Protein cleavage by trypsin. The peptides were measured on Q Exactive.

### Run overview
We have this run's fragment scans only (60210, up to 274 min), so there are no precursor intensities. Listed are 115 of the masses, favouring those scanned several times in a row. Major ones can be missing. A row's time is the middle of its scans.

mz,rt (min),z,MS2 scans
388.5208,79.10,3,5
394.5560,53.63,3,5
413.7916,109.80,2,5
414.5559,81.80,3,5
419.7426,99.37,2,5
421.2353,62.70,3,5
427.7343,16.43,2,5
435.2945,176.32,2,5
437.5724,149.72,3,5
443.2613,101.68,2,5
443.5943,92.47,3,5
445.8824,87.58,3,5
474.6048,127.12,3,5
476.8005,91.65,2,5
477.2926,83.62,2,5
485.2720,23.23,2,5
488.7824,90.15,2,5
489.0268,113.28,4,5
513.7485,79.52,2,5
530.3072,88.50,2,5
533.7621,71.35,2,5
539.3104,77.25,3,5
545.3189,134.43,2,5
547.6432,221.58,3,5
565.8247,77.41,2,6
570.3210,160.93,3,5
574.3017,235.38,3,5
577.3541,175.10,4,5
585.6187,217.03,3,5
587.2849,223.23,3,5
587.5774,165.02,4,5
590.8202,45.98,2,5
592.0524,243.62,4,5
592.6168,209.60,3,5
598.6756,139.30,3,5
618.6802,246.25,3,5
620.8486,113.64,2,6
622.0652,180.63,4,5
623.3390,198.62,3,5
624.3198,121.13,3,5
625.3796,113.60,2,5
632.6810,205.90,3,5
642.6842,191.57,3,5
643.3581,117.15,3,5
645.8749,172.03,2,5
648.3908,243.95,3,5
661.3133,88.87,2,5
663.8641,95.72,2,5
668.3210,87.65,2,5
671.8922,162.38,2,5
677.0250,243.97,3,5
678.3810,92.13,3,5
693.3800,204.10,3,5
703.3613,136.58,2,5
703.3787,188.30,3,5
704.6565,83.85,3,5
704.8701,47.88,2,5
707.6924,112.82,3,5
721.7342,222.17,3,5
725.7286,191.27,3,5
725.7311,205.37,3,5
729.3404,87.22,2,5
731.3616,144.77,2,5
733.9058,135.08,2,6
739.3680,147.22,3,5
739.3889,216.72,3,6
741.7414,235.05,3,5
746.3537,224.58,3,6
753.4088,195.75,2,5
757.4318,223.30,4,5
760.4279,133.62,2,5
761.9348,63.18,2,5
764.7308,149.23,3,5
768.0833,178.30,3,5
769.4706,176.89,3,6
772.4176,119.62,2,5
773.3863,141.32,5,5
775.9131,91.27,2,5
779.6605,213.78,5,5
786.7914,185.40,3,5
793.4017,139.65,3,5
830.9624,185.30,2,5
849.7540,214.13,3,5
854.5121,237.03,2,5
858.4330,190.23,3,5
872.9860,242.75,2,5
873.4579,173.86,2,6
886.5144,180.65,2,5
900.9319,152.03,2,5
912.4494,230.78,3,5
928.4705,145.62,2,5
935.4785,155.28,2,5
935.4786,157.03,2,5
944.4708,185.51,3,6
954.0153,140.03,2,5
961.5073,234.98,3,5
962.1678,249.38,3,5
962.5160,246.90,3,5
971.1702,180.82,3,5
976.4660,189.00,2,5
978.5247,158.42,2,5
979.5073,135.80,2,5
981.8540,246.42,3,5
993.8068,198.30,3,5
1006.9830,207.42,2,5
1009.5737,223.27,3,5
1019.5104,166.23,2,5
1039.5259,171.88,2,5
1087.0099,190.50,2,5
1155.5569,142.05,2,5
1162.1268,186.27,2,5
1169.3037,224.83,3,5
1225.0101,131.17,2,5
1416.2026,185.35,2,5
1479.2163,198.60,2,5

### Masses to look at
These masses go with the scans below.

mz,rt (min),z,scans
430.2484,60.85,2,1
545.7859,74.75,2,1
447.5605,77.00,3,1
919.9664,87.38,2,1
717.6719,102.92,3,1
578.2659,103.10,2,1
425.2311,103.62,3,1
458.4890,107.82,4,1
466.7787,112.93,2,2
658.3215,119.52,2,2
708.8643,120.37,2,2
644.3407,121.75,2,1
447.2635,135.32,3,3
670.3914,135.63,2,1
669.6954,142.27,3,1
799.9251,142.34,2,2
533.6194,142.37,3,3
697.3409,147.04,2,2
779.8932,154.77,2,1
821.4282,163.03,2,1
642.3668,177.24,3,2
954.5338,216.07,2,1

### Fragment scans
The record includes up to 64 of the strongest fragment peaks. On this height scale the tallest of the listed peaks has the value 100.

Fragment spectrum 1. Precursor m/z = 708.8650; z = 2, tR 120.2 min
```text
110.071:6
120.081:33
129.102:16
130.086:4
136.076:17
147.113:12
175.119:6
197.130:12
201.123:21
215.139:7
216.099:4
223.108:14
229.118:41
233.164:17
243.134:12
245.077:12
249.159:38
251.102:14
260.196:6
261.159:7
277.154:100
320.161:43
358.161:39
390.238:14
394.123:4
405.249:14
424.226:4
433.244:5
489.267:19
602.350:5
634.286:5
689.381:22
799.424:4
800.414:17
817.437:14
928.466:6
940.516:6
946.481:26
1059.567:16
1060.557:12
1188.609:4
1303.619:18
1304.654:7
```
Labelled peaks: 229.118: b2; 358.161: b3; 946.481: y8; 689.381: y6; 201.123: a2; 489.267: y4; 800.414: y7-NH3; 129.102: y1-H2O; 1059.567: y9; 817.437: y7; 147.113: y1; 260.196: y2; 928.466: b8; 602.350: y5; 1188.609: y10; 130.086: y1-NH3; 799.424: y7-H2O
Proposed sequence: IDELEQSINDLK (prob. 0.99)

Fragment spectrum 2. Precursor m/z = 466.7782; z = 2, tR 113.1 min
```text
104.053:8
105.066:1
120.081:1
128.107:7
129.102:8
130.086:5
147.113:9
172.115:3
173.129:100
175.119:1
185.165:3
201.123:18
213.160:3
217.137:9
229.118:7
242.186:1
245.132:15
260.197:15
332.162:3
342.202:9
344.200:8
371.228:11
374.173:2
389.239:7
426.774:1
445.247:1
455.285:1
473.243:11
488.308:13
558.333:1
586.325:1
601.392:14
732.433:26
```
Labelled peaks: 260.197: y2; 601.392: y5; 488.308: y4; 371.228: y3-H2O; 342.202: int(LVE); 147.113: y1; 104.053: M immonium; 129.102: y1-H2O; 389.239: y3; 130.086: y1-NH3; 332.162: b3; 242.186: y2-H2O; 445.247: b4; 455.285: int(LVEL)
Proposed sequence: AIM[Oxidation]LVELK (prob. 0.90)

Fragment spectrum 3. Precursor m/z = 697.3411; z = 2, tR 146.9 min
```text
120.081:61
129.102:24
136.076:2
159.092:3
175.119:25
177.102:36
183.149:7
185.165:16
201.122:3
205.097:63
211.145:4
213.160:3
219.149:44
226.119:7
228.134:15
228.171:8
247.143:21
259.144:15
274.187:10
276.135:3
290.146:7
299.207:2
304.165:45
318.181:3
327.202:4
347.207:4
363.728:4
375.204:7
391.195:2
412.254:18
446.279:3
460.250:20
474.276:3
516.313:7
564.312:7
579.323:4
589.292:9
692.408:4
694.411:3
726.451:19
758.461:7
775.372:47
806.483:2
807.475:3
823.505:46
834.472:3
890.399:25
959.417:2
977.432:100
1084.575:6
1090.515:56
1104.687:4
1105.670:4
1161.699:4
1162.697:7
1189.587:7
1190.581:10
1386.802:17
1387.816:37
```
Labelled peaks: 977.432: y8; 205.097: b2; 120.081: F immonium; 775.372: y6; 177.102: a2; 175.119: y1; 890.399: y7; 460.250: y4; 185.165: int(LV-CO); 1190.581: y10 M+1; 589.292: y5; 1189.587: y10; 290.146: y2; 213.160: int(LV); 159.092: W immonium; 318.181: b3; 959.417: y8-H2O
Proposed sequence: GFLVSDWEGLDR (prob. 0.99)

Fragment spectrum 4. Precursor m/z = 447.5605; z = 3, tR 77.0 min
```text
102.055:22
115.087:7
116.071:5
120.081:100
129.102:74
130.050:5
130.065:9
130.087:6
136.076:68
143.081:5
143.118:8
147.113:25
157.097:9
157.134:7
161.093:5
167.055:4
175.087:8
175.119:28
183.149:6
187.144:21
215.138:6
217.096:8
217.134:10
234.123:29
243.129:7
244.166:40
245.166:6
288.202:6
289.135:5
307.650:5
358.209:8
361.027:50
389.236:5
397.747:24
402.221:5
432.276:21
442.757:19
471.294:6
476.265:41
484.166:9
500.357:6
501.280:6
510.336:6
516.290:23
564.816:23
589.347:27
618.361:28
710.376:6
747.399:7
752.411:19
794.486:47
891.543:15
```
Labelled peaks: 120.081: F immonium; 129.102: y1-H2O; 244.166: y2; 618.361: y5; 147.113: y1; 102.055: E immonium; 358.209: y3; 747.399: y6; 471.294: y4; 130.087: y1-NH3
Proposed sequence: KFGC[Carbamidomethyl]TEFLNPK (prob. 0.98)

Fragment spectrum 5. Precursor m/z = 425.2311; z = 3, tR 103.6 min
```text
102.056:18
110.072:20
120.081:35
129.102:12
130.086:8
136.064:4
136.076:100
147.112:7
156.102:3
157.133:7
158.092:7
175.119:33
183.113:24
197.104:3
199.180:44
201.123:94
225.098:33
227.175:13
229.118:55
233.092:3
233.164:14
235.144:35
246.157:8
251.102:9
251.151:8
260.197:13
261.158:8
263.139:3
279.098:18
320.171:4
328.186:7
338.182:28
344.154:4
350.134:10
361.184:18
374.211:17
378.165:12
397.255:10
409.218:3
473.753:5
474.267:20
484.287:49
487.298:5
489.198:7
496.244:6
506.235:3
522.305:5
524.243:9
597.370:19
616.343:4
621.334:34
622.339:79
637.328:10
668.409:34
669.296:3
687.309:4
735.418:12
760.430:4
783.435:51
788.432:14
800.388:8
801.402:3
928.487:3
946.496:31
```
Labelled peaks: 136.076: Y immonium; 201.123: a2; 229.118: b2; 783.435: y7; 484.287: y4; 235.144: int(VY-CO); 668.409: y6; 225.098: int(SH); 946.496: y8; 338.182: int(ISH); 110.072: H immonium; 597.370: y5; 102.056: E immonium; 279.098: int(YD); 260.197: y2; 129.102: y1-H2O; 378.165: int(VYD); 350.134: int(YDA); 397.255: y3; 251.102: int(YD-CO); 130.086: y1-NH3; 251.151: int(HL); 328.186: b3; 147.112: y1; 473.753: y8²⁺; 320.171: int(ISH-H2O); 409.218: int(AISH); 263.139: int(VY); 928.487: y8-H2O; 197.104: int(SH-CO)
Proposed sequence: VEVYDAISHLK (prob. 0.99)

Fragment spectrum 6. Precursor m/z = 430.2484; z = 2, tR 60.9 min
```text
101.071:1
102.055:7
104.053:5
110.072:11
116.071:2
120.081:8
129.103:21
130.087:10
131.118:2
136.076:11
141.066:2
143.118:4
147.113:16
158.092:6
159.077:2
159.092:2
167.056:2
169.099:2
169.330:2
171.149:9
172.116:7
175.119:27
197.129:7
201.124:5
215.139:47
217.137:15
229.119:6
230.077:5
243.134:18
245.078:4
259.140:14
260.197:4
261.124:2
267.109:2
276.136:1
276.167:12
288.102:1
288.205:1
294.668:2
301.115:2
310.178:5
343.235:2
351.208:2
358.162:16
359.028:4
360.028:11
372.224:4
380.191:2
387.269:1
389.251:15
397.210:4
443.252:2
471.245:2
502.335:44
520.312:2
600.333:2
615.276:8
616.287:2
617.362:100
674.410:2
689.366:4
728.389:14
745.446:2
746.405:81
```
Labelled peaks: 617.362: y5; 746.405: y6; 215.139: a2; 502.335: y4; 175.119: y1; 243.134: b2; 358.162: b3; 389.251: y3; 728.389: y6-H2O; 259.140: y2-NH3; 276.167: y2; 102.055: E immonium; 158.092: y1-NH3; 229.119: int(DL); 201.124: int(DL-CO); 372.224: y3-NH3; 245.078: int(ED); 600.333: y5-NH3; 443.252: a4; 471.245: b4
Proposed sequence: IEDLITR (prob. 0.98)

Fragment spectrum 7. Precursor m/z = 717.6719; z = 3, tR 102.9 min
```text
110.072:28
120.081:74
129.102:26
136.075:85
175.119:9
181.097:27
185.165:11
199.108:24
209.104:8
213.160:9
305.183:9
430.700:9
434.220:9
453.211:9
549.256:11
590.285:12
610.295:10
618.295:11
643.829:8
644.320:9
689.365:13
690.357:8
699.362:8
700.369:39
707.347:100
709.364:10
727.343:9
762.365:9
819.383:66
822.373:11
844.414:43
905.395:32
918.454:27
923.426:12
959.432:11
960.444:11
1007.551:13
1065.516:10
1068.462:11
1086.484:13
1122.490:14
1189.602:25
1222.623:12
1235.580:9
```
Labelled peaks: 136.075: Y immonium; 120.081: F immonium; 819.383: y8; 905.395: b9-H2O; 110.072: H immonium; 918.454: y9; 129.102: a2; 1086.484: b10; 923.426: b9; 549.256: y5; 959.432: b18²⁺; 822.373: b8; 1068.462: b10-H2O; 1065.516: y10; 762.365: y7; 434.220: y4; 305.183: y3; 453.211: b9-H2O²⁺; 209.104: y4-NH3²⁺
Proposed sequence: GVHGDLNETYFVGNVDEASK (prob. 0.99)

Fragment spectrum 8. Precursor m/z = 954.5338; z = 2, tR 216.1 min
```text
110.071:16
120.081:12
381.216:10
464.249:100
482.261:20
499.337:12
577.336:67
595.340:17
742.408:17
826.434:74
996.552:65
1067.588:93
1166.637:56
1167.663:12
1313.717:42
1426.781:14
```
Labelled peaks: 464.249: b5-H2O; 1067.588: y10; 826.434: y7; 577.336: b6-H2O; 996.552: y9; 1166.637: y11; 1313.717: y12; 482.261: b5; 595.340: b6; 742.408: b7; 1426.781: y13; 120.081: F immonium; 499.337: y4; 381.216: b4
Proposed sequence: [Gln->pyro-Glu]-QGVLTLFVAGLPDDVKPR (prob. 0.90)

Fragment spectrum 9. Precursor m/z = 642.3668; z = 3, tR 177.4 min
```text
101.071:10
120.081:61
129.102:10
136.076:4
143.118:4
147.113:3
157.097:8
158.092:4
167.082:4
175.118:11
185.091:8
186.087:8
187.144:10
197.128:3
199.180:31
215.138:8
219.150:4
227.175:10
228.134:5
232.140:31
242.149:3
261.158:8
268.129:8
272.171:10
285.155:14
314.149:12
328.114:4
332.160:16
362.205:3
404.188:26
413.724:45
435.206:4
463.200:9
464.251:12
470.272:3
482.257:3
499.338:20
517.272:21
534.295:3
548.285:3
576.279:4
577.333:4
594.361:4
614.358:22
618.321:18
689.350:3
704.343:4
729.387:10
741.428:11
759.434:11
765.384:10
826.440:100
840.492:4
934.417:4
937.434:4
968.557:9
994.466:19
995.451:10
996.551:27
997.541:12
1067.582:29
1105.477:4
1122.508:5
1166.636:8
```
Against scan 8, this peptide measures about 17.03 Da heavier. The peaks in common include scan 8's y4, y7, y9 and y10. Moved by the same mass: scan 8's b7 to 759.434.
Labelled peaks: 826.440: y7; 120.081: F immonium; 413.724: y7²⁺; 1067.582: y10; 996.551: y9; 614.358: y5; 499.338: y4; 285.155: b3; 741.428: b7-H2O; 759.434: b7; 175.118: y1; 129.102: int(GV-CO); 272.171: y2; 729.387: y6; 187.144: int(LT-CO); 101.071: a1; 968.557: b10-H2O; 186.087: b2; 261.158: int(LF); 268.129: b3-NH3; 215.138: int(LT); 157.097: int(GV); 228.134: int(VAG); 328.114: int(PDD); 840.492: b8-H2O; 594.361: b6-H2O; 158.092: a2; 197.128: int(LT-H2O); 482.257: b5-NH3; 534.295: y10²⁺; 242.149: int(AGL); 362.205: int(TLF)
Proposed sequence: QGVLTLFVAGLPDDVKPR (prob. 0.99)
Another precursor seems to contribute: IIPSFMIQGGDFTLGDGR/3 at m/z 641.99, with 227.175: b2; 232.140: y2; 404.188: y4; 517.272: y5; 618.321: y6; 765.384: y7; 937.434: y9; 1122.508: y11

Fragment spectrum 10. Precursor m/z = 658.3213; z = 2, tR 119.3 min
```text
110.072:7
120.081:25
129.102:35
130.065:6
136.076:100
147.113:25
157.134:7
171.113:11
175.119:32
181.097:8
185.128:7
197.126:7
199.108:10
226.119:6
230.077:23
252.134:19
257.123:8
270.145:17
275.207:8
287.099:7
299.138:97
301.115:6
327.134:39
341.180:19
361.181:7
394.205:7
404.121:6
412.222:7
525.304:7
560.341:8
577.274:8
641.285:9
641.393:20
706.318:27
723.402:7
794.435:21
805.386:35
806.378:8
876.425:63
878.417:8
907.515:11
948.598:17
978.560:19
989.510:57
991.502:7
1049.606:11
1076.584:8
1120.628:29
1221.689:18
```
Labelled peaks: 136.076: Y immonium; 299.138: a2; 876.425: y7; 989.510: y8; 327.134: b2; 805.386: y6; 175.119: y1; 706.318: y5; 171.113: int(AV); 577.274: y4; 412.222: a3; 185.128: int(LA); 157.134: int(LA-CO)
Proposed sequence: YYLAVEC[Carbamidomethyl]LER (prob. 0.99)

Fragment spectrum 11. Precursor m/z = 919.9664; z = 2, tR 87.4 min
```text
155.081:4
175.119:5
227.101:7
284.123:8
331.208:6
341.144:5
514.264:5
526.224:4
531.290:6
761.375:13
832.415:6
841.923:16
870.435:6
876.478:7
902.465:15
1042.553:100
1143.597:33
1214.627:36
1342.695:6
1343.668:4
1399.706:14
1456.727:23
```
Labelled peaks: nothing assigned
Proposed sequence: no confident match

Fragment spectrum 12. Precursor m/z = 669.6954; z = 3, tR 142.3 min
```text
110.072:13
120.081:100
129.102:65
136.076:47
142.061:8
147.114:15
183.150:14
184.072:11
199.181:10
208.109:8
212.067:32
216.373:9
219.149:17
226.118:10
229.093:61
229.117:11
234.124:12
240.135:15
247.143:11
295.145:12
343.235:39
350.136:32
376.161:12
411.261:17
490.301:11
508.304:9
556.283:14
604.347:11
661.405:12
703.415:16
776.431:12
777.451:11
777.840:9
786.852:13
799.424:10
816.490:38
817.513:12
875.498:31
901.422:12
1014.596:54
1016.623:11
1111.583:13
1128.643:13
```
Labelled peaks: 120.081: F immonium; 129.102: y1-H2O; 229.093: b2; 1014.596: y9; 343.235: y3; 816.490: y7; 212.067: b2-NH3; 219.149: int(FV-CO); 411.261: int(PTLV); 703.415: y6; 147.114: y1; 1128.643: y10; 376.161: b3; 295.145: int(FF); 490.301: y4; 229.117: int(VE); 247.143: int(FV); 604.347: y5
Proposed sequence: NNFFVEKNPTLVNFPVK (prob. 0.99)

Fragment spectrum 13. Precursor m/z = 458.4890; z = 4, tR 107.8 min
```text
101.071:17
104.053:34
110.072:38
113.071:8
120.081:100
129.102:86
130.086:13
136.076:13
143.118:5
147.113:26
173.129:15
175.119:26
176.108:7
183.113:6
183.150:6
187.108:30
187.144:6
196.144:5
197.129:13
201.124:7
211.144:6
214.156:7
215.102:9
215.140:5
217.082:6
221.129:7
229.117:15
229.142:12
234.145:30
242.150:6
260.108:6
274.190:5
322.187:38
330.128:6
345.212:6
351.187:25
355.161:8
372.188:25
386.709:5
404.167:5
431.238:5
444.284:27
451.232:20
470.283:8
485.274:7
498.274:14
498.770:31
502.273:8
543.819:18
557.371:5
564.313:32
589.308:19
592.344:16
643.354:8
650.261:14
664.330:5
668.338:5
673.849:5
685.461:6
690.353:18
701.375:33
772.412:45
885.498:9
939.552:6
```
Labelled peaks: nothing assigned
Proposed sequence: unidentified

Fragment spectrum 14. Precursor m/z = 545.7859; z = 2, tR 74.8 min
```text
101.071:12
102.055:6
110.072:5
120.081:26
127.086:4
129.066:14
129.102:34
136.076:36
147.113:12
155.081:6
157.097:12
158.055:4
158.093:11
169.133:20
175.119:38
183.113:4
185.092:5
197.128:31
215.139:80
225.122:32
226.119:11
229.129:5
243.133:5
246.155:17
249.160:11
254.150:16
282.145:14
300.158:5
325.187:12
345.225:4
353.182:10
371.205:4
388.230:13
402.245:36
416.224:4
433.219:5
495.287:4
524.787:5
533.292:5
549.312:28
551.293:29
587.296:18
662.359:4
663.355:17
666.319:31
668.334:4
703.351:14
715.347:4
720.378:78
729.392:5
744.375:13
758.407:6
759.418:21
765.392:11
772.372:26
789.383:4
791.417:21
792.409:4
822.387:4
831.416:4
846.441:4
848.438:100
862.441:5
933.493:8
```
Labelled peaks: 848.438: y9; 215.139: a2; 720.378: y7; 175.119: y1; 402.245: y4; 129.102: int(GV-CO); 225.122: b2-H2O; 549.312: y5; 120.081: F immonium; 791.417: y8; 663.355: y6; 246.155: y2; 703.351: y7-NH3; 129.066: int(GA); 282.145: b3-H2O; 101.071: int(GA-CO); 157.097: int(GV); 158.093: y1-NH3; 353.182: b4-H2O; 102.055: a1; 243.133: b2; 229.129: y2-NH3; 300.158: b3; 831.416: y9-NH3; 345.225: y3
Proposed sequence: ELGAGNFGVAR (prob. 0.99)

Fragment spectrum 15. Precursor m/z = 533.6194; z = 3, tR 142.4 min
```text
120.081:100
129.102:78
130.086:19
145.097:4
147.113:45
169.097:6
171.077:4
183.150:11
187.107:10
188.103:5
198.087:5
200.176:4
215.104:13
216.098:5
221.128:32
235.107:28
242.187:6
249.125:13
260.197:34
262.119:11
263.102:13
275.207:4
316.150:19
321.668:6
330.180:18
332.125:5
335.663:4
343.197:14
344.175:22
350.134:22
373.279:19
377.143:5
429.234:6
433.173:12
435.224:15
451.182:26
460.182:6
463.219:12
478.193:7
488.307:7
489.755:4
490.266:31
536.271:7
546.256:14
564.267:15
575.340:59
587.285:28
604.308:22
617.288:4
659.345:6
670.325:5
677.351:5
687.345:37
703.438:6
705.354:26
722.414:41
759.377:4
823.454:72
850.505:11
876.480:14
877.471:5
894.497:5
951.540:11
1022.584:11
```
Labelled peaks: 120.081: F immonium; 129.102: y1-H2O; 823.454: y7; 575.340: y5; 147.113: y1; 722.414: y6; 687.345: b6-H2O; 260.197: y2; 221.128: int(TF-CO); 490.266: b4; 235.107: int(FS); 587.285: b5-NH3; 705.354: b6; 451.182: int(TFSD); 604.308: b5; 344.175: b6-H2O²⁺; 350.134: int(FSD); 130.086: y1-NH3; 373.279: y3; 316.150: int(SDI); 343.197: b3; 876.480: y8-H2O; 249.125: int(TF); 263.102: int(DF); 215.104: int(VD); 463.219: int(FSDI); 262.119: int(FN); 187.107: int(VD-CO); 488.307: y4; 478.193: int(DFNT); 429.234: int(SDIL); 242.187: y2-H2O; 216.098: int(NT); 670.325: b12²⁺; 188.103: int(NT-CO); 332.125: int(FSD-H2O); 198.087: int(NT-H2O); 894.497: y8; 877.471: y8-NH3; 377.143: int(DFN); 200.176: a2; 489.755: y9-NH3²⁺
Proposed sequence: KVDFNTATFSDILK (prob. 0.99)

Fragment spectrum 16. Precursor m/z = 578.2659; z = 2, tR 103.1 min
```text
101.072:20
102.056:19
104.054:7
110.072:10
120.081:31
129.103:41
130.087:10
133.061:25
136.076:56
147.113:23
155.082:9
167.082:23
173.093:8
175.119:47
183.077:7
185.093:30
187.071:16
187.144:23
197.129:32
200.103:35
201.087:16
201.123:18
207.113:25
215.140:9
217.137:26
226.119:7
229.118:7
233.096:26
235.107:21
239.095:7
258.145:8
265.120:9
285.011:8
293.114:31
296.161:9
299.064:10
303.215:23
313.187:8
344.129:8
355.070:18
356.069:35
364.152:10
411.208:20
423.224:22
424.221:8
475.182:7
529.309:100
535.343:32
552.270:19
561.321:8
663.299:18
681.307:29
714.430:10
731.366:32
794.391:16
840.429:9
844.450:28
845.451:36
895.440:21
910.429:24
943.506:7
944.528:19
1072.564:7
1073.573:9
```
Labelled peaks: 129.103: y1-H2O; 120.081: F immonium; 681.307: y5; 233.096: a2; 147.113: y1; 423.224: y3; 895.440: y7; 102.056: a1; 552.270: y4; 663.299: y5-H2O; 794.391: y6; 130.087: y1-NH3; 258.145: y2-H2O; 344.129: b3-H2O; 104.054: M immonium
Proposed sequence: EMTLEEFEK (prob. 0.99)

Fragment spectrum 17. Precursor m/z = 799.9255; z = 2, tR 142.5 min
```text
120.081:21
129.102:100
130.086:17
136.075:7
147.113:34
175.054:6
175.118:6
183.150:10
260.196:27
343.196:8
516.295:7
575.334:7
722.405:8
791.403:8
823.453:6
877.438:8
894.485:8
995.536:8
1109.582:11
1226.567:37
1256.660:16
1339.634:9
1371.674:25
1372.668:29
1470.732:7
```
The same neutral mass as scan 15, in a different charge state and at about the same time. Recurring here: that scan's b3, y1, y2, y5, y6, y7 and y8.
Labelled peaks: 129.102: y1-H2O; 1226.567: b11; 147.113: y1; 1372.668: y12 M+1; 260.196: y2; 1371.674: y12; 120.081: F immonium; 130.086: y1-NH3; 1256.660: y11; 1109.582: y10; 1339.634: b12; 877.438: b8; 894.485: y8; 995.536: y9; 343.196: b3; 722.405: y6; 791.403: p-NH3²⁺; 1470.732: y13; 575.334: y5; 823.453: y7
Proposed sequence: KVDFNTATFSDILK (prob. 0.99)

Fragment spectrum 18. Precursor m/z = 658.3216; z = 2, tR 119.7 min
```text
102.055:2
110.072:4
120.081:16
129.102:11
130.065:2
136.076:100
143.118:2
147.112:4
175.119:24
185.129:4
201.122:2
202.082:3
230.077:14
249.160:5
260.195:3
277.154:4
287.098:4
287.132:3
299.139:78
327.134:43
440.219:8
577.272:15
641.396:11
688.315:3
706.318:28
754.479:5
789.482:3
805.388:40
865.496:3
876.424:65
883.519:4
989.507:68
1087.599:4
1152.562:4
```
The same precursor as scan 10 and at about the same time. Recurring here: scan 10's b2, y1, y4, y5, y6, y7 and y8.
Labelled peaks: 136.076: Y immonium; 299.139: a2; 989.507: y8; 876.424: y7; 327.134: b2; 805.388: y6; 706.318: y5; 175.119: y1; 577.272: y4; 440.219: b3; 249.160: int(YL-CO); 185.129: int(LA); 277.154: int(YL); 1152.562: y9; 287.132: y2-NH3; 688.315: y5-H2O; 102.055: E immonium
Proposed sequence: YYLAVEC[Carbamidomethyl]LER (prob. 0.99)

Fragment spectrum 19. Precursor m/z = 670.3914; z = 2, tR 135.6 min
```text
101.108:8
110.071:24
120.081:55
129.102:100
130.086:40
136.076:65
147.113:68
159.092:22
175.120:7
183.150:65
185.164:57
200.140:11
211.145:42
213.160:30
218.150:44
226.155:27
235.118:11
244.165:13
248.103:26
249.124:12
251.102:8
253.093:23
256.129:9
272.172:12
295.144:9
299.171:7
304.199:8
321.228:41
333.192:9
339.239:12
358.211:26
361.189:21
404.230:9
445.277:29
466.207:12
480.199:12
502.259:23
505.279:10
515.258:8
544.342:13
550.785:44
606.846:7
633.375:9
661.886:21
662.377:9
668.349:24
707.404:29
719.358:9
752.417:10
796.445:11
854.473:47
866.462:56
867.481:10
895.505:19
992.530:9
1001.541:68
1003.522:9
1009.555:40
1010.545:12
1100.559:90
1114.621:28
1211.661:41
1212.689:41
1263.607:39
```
Labelled peaks: 129.102: y1-H2O; 1001.541: y8; 147.113: y1; 183.150: int(PL-CO); 136.076: Y immonium; 120.081: F immonium; 854.473: y7; 218.150: y2; 211.145: int(PL); 321.228: b3-H2O; 1211.661: y10; 130.086: y1-NH3; 1009.555: b8; 445.277: y4; 707.404: y6; 1114.621: y9; 226.155: b2; 358.211: int(PLF); 661.886: p-NH3²⁺; 895.505: b7; 544.342: y5; 339.239: b3; 796.445: b6; 200.140: y2-H2O; 505.279: b8²⁺; 992.530: b8-NH3; 295.144: int(FF); 633.375: b5; 101.108: a1; 299.171: int(NLA)
Proposed sequence: KPLFFYVNLAK (prob. 0.99)

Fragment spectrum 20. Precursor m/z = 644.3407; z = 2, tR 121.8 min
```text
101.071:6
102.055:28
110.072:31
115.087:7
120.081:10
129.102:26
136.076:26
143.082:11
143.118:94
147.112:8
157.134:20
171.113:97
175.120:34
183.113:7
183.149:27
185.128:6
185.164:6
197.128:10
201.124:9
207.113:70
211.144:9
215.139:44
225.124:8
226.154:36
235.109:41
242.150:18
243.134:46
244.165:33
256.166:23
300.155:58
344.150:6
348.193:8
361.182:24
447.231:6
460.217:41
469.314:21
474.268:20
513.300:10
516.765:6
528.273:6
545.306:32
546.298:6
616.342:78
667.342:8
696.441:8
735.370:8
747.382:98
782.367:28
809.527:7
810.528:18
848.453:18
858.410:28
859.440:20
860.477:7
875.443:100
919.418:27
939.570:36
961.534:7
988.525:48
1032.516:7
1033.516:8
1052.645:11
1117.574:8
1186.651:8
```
Labelled peaks: 875.443: y8; 747.382: y7; 171.113: b2; 143.118: a2; 616.342: y6; 300.155: b3; 988.525: y9; 243.134: int(LE); 215.139: int(LE-CO); 175.120: y1; 545.306: y5; 102.055: E immonium; 858.410: y8-NH3; 361.182: y3; 256.166: int(AAL); 474.268: y4; 157.134: int(AL-CO); 242.150: int(IQ); 143.082: int(AA); 225.124: int(LE-H2O); 1117.574: y10; 115.087: int(AA-CO); 101.071: Q immonium; 185.128: int(AL); 528.273: y5-NH3
Proposed sequence: GLEIQMAALGER (prob. 0.99)
Another precursor seems to contribute: SFLELNLPKPK/2 at m/z 643.38, with 147.112: y1; 235.109: b2; 244.165: y2; 348.193: b3; 469.314: y4; 696.441: y6; 809.527: y7

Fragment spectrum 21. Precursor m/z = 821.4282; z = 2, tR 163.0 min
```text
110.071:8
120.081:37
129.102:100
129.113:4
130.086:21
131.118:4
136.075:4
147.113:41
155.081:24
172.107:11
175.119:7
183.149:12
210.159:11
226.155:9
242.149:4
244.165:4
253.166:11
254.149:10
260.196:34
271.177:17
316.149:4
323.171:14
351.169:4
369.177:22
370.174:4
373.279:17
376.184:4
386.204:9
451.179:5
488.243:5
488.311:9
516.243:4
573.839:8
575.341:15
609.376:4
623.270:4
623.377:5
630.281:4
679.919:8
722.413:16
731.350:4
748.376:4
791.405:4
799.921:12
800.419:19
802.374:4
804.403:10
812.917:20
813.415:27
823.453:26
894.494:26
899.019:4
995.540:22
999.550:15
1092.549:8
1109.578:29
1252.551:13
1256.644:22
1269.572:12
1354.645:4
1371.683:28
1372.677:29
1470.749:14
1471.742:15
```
Compared with scan 17, the neutral mass is about 43.01 Da heavier. Shared peaks include that scan's y6, y7, y8, y9, y10, y11, y12 and y13. Moved by the same mass: scan 17's b3 to 386.204, b11 to 1269.572.
Labelled peaks: 129.102: y1-H2O; 147.113: y1; 120.081: F immonium; 260.196: y2; 1109.578: y10; 1372.677: y12 M+1; 1371.683: y12; 813.415: p-NH3²⁺ M+1; 823.453: y7; 894.494: y8; 1256.644: y11; 369.177: b3-NH3; 995.540: y9; 130.086: y1-NH3; 812.917: p-NH3²⁺; 271.177: b2; 373.279: y3; 722.413: y6; 575.341: y5; 1471.742: y13 M+1; 1470.749: y13; 1252.551: b11-NH3; 1269.572: b11; 253.166: b2-H2O; 172.107: b1; 254.149: b2-NH3; 488.311: y4; 386.204: b3; 1092.549: y10-NH3; 451.179: int(TFSD); 516.243: b4-NH3; 731.350: b6-NH3; 748.376: b6; 630.281: b5-NH3; 1354.645: y12-NH3; 802.374: b7-NH3; 316.149: int(SDI)
Proposed sequence: [Carbamyl]-KVDFNTATFSDILK (prob. 0.90)

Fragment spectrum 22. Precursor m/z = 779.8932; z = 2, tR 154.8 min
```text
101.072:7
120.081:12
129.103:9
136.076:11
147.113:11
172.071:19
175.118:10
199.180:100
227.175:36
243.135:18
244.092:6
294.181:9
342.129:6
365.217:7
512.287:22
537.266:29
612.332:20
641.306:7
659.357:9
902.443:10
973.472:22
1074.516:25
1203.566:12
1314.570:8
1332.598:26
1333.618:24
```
Labelled peaks: 199.180: a2; 227.175: b2; 1332.598: y11; 1074.516: y9; 512.287: y4; 973.472: y8; 243.135: int(IE); 120.081: F immonium; 1203.566: y10; 147.113: y1; 902.443: y7; 294.181: y2; 129.103: y1-H2O; 659.357: y5; 365.217: y3; 101.072: Q immonium; 244.092: int(DQ)
Proposed sequence: IIEETADQFFAFK (prob. 0.99)

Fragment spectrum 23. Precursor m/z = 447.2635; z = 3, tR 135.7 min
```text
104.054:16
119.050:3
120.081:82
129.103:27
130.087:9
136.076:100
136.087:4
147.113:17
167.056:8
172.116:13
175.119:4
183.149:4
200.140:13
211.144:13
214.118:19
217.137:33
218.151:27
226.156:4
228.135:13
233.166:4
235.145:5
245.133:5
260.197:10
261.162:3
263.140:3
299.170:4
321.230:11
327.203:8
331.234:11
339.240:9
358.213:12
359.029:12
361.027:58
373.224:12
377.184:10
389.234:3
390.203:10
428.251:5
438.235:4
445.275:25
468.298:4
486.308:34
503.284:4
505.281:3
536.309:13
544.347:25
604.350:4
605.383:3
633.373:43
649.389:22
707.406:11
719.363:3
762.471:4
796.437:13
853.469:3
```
Same neutral mass as scan 19, in a different charge state and at about the same time. Shared peaks include scan 19's b5, b6, b8²⁺, y1, y2, y4, y5 and y6.
Labelled peaks: 136.076: Y immonium; 120.081: F immonium; 633.373: b5; 486.308: b4; 129.103: y1-H2O; 218.151: y2; 544.347: y5; 445.275: y4; 214.118: int(VN); 147.113: y1; 796.437: b6; 211.144: int(PL); 200.140: y2-H2O; 228.135: int(NL); 358.213: int(PLF); 321.230: b3-H2O; 707.406: y6; 331.234: y3; 377.184: int(YVN); 130.087: y1-NH3; 339.240: b3; 327.203: int(VNL); 235.145: b4-NH3²⁺; 428.251: y4-NH3; 183.149: int(PL-CO); 226.156: b2; 468.298: b4-H2O; 299.170: int(NLA); 233.166: int(LF-CO); 261.162: int(LF); 263.140: int(YV); 605.383: a5; 505.281: b8²⁺
Proposed sequence: KPLFFYVNLAK (prob. 0.99)

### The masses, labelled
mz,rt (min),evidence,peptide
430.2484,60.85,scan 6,IEDLITR
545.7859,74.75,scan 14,ELGAGNFGVAR
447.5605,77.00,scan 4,KFGC[Carbamidomethyl]TEFLNPK
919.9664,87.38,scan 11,unlabelled
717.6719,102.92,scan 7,GVHGDLNETYFVGNVDEASK
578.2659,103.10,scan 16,EMTLEEFEK
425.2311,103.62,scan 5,VEVYDAISHLK
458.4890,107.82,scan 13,unlabelled
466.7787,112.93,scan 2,AIM[Oxidation]LVELK
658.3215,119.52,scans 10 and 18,YYLAVEC[Carbamidomethyl]LER
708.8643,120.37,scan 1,IDELEQSINDLK
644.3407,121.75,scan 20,GLEIQMAALGER
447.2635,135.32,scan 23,KPLFFYVNLAK
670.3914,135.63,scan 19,KPLFFYVNLAK
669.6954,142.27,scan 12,NNFFVEKNPTLVNFPVK
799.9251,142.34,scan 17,KVDFNTATFSDILK
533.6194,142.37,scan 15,KVDFNTATFSDILK
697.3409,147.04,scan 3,GFLVSDWEGLDR
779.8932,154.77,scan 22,IIEETADQFFAFK
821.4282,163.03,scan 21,[Carbamyl]-KVDFNTATFSDILK
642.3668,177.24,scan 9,QGVLTLFVAGLPDDVKPR
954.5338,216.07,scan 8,[Gln->pyro-Glu]-QGVLTLFVAGLPDDVKPR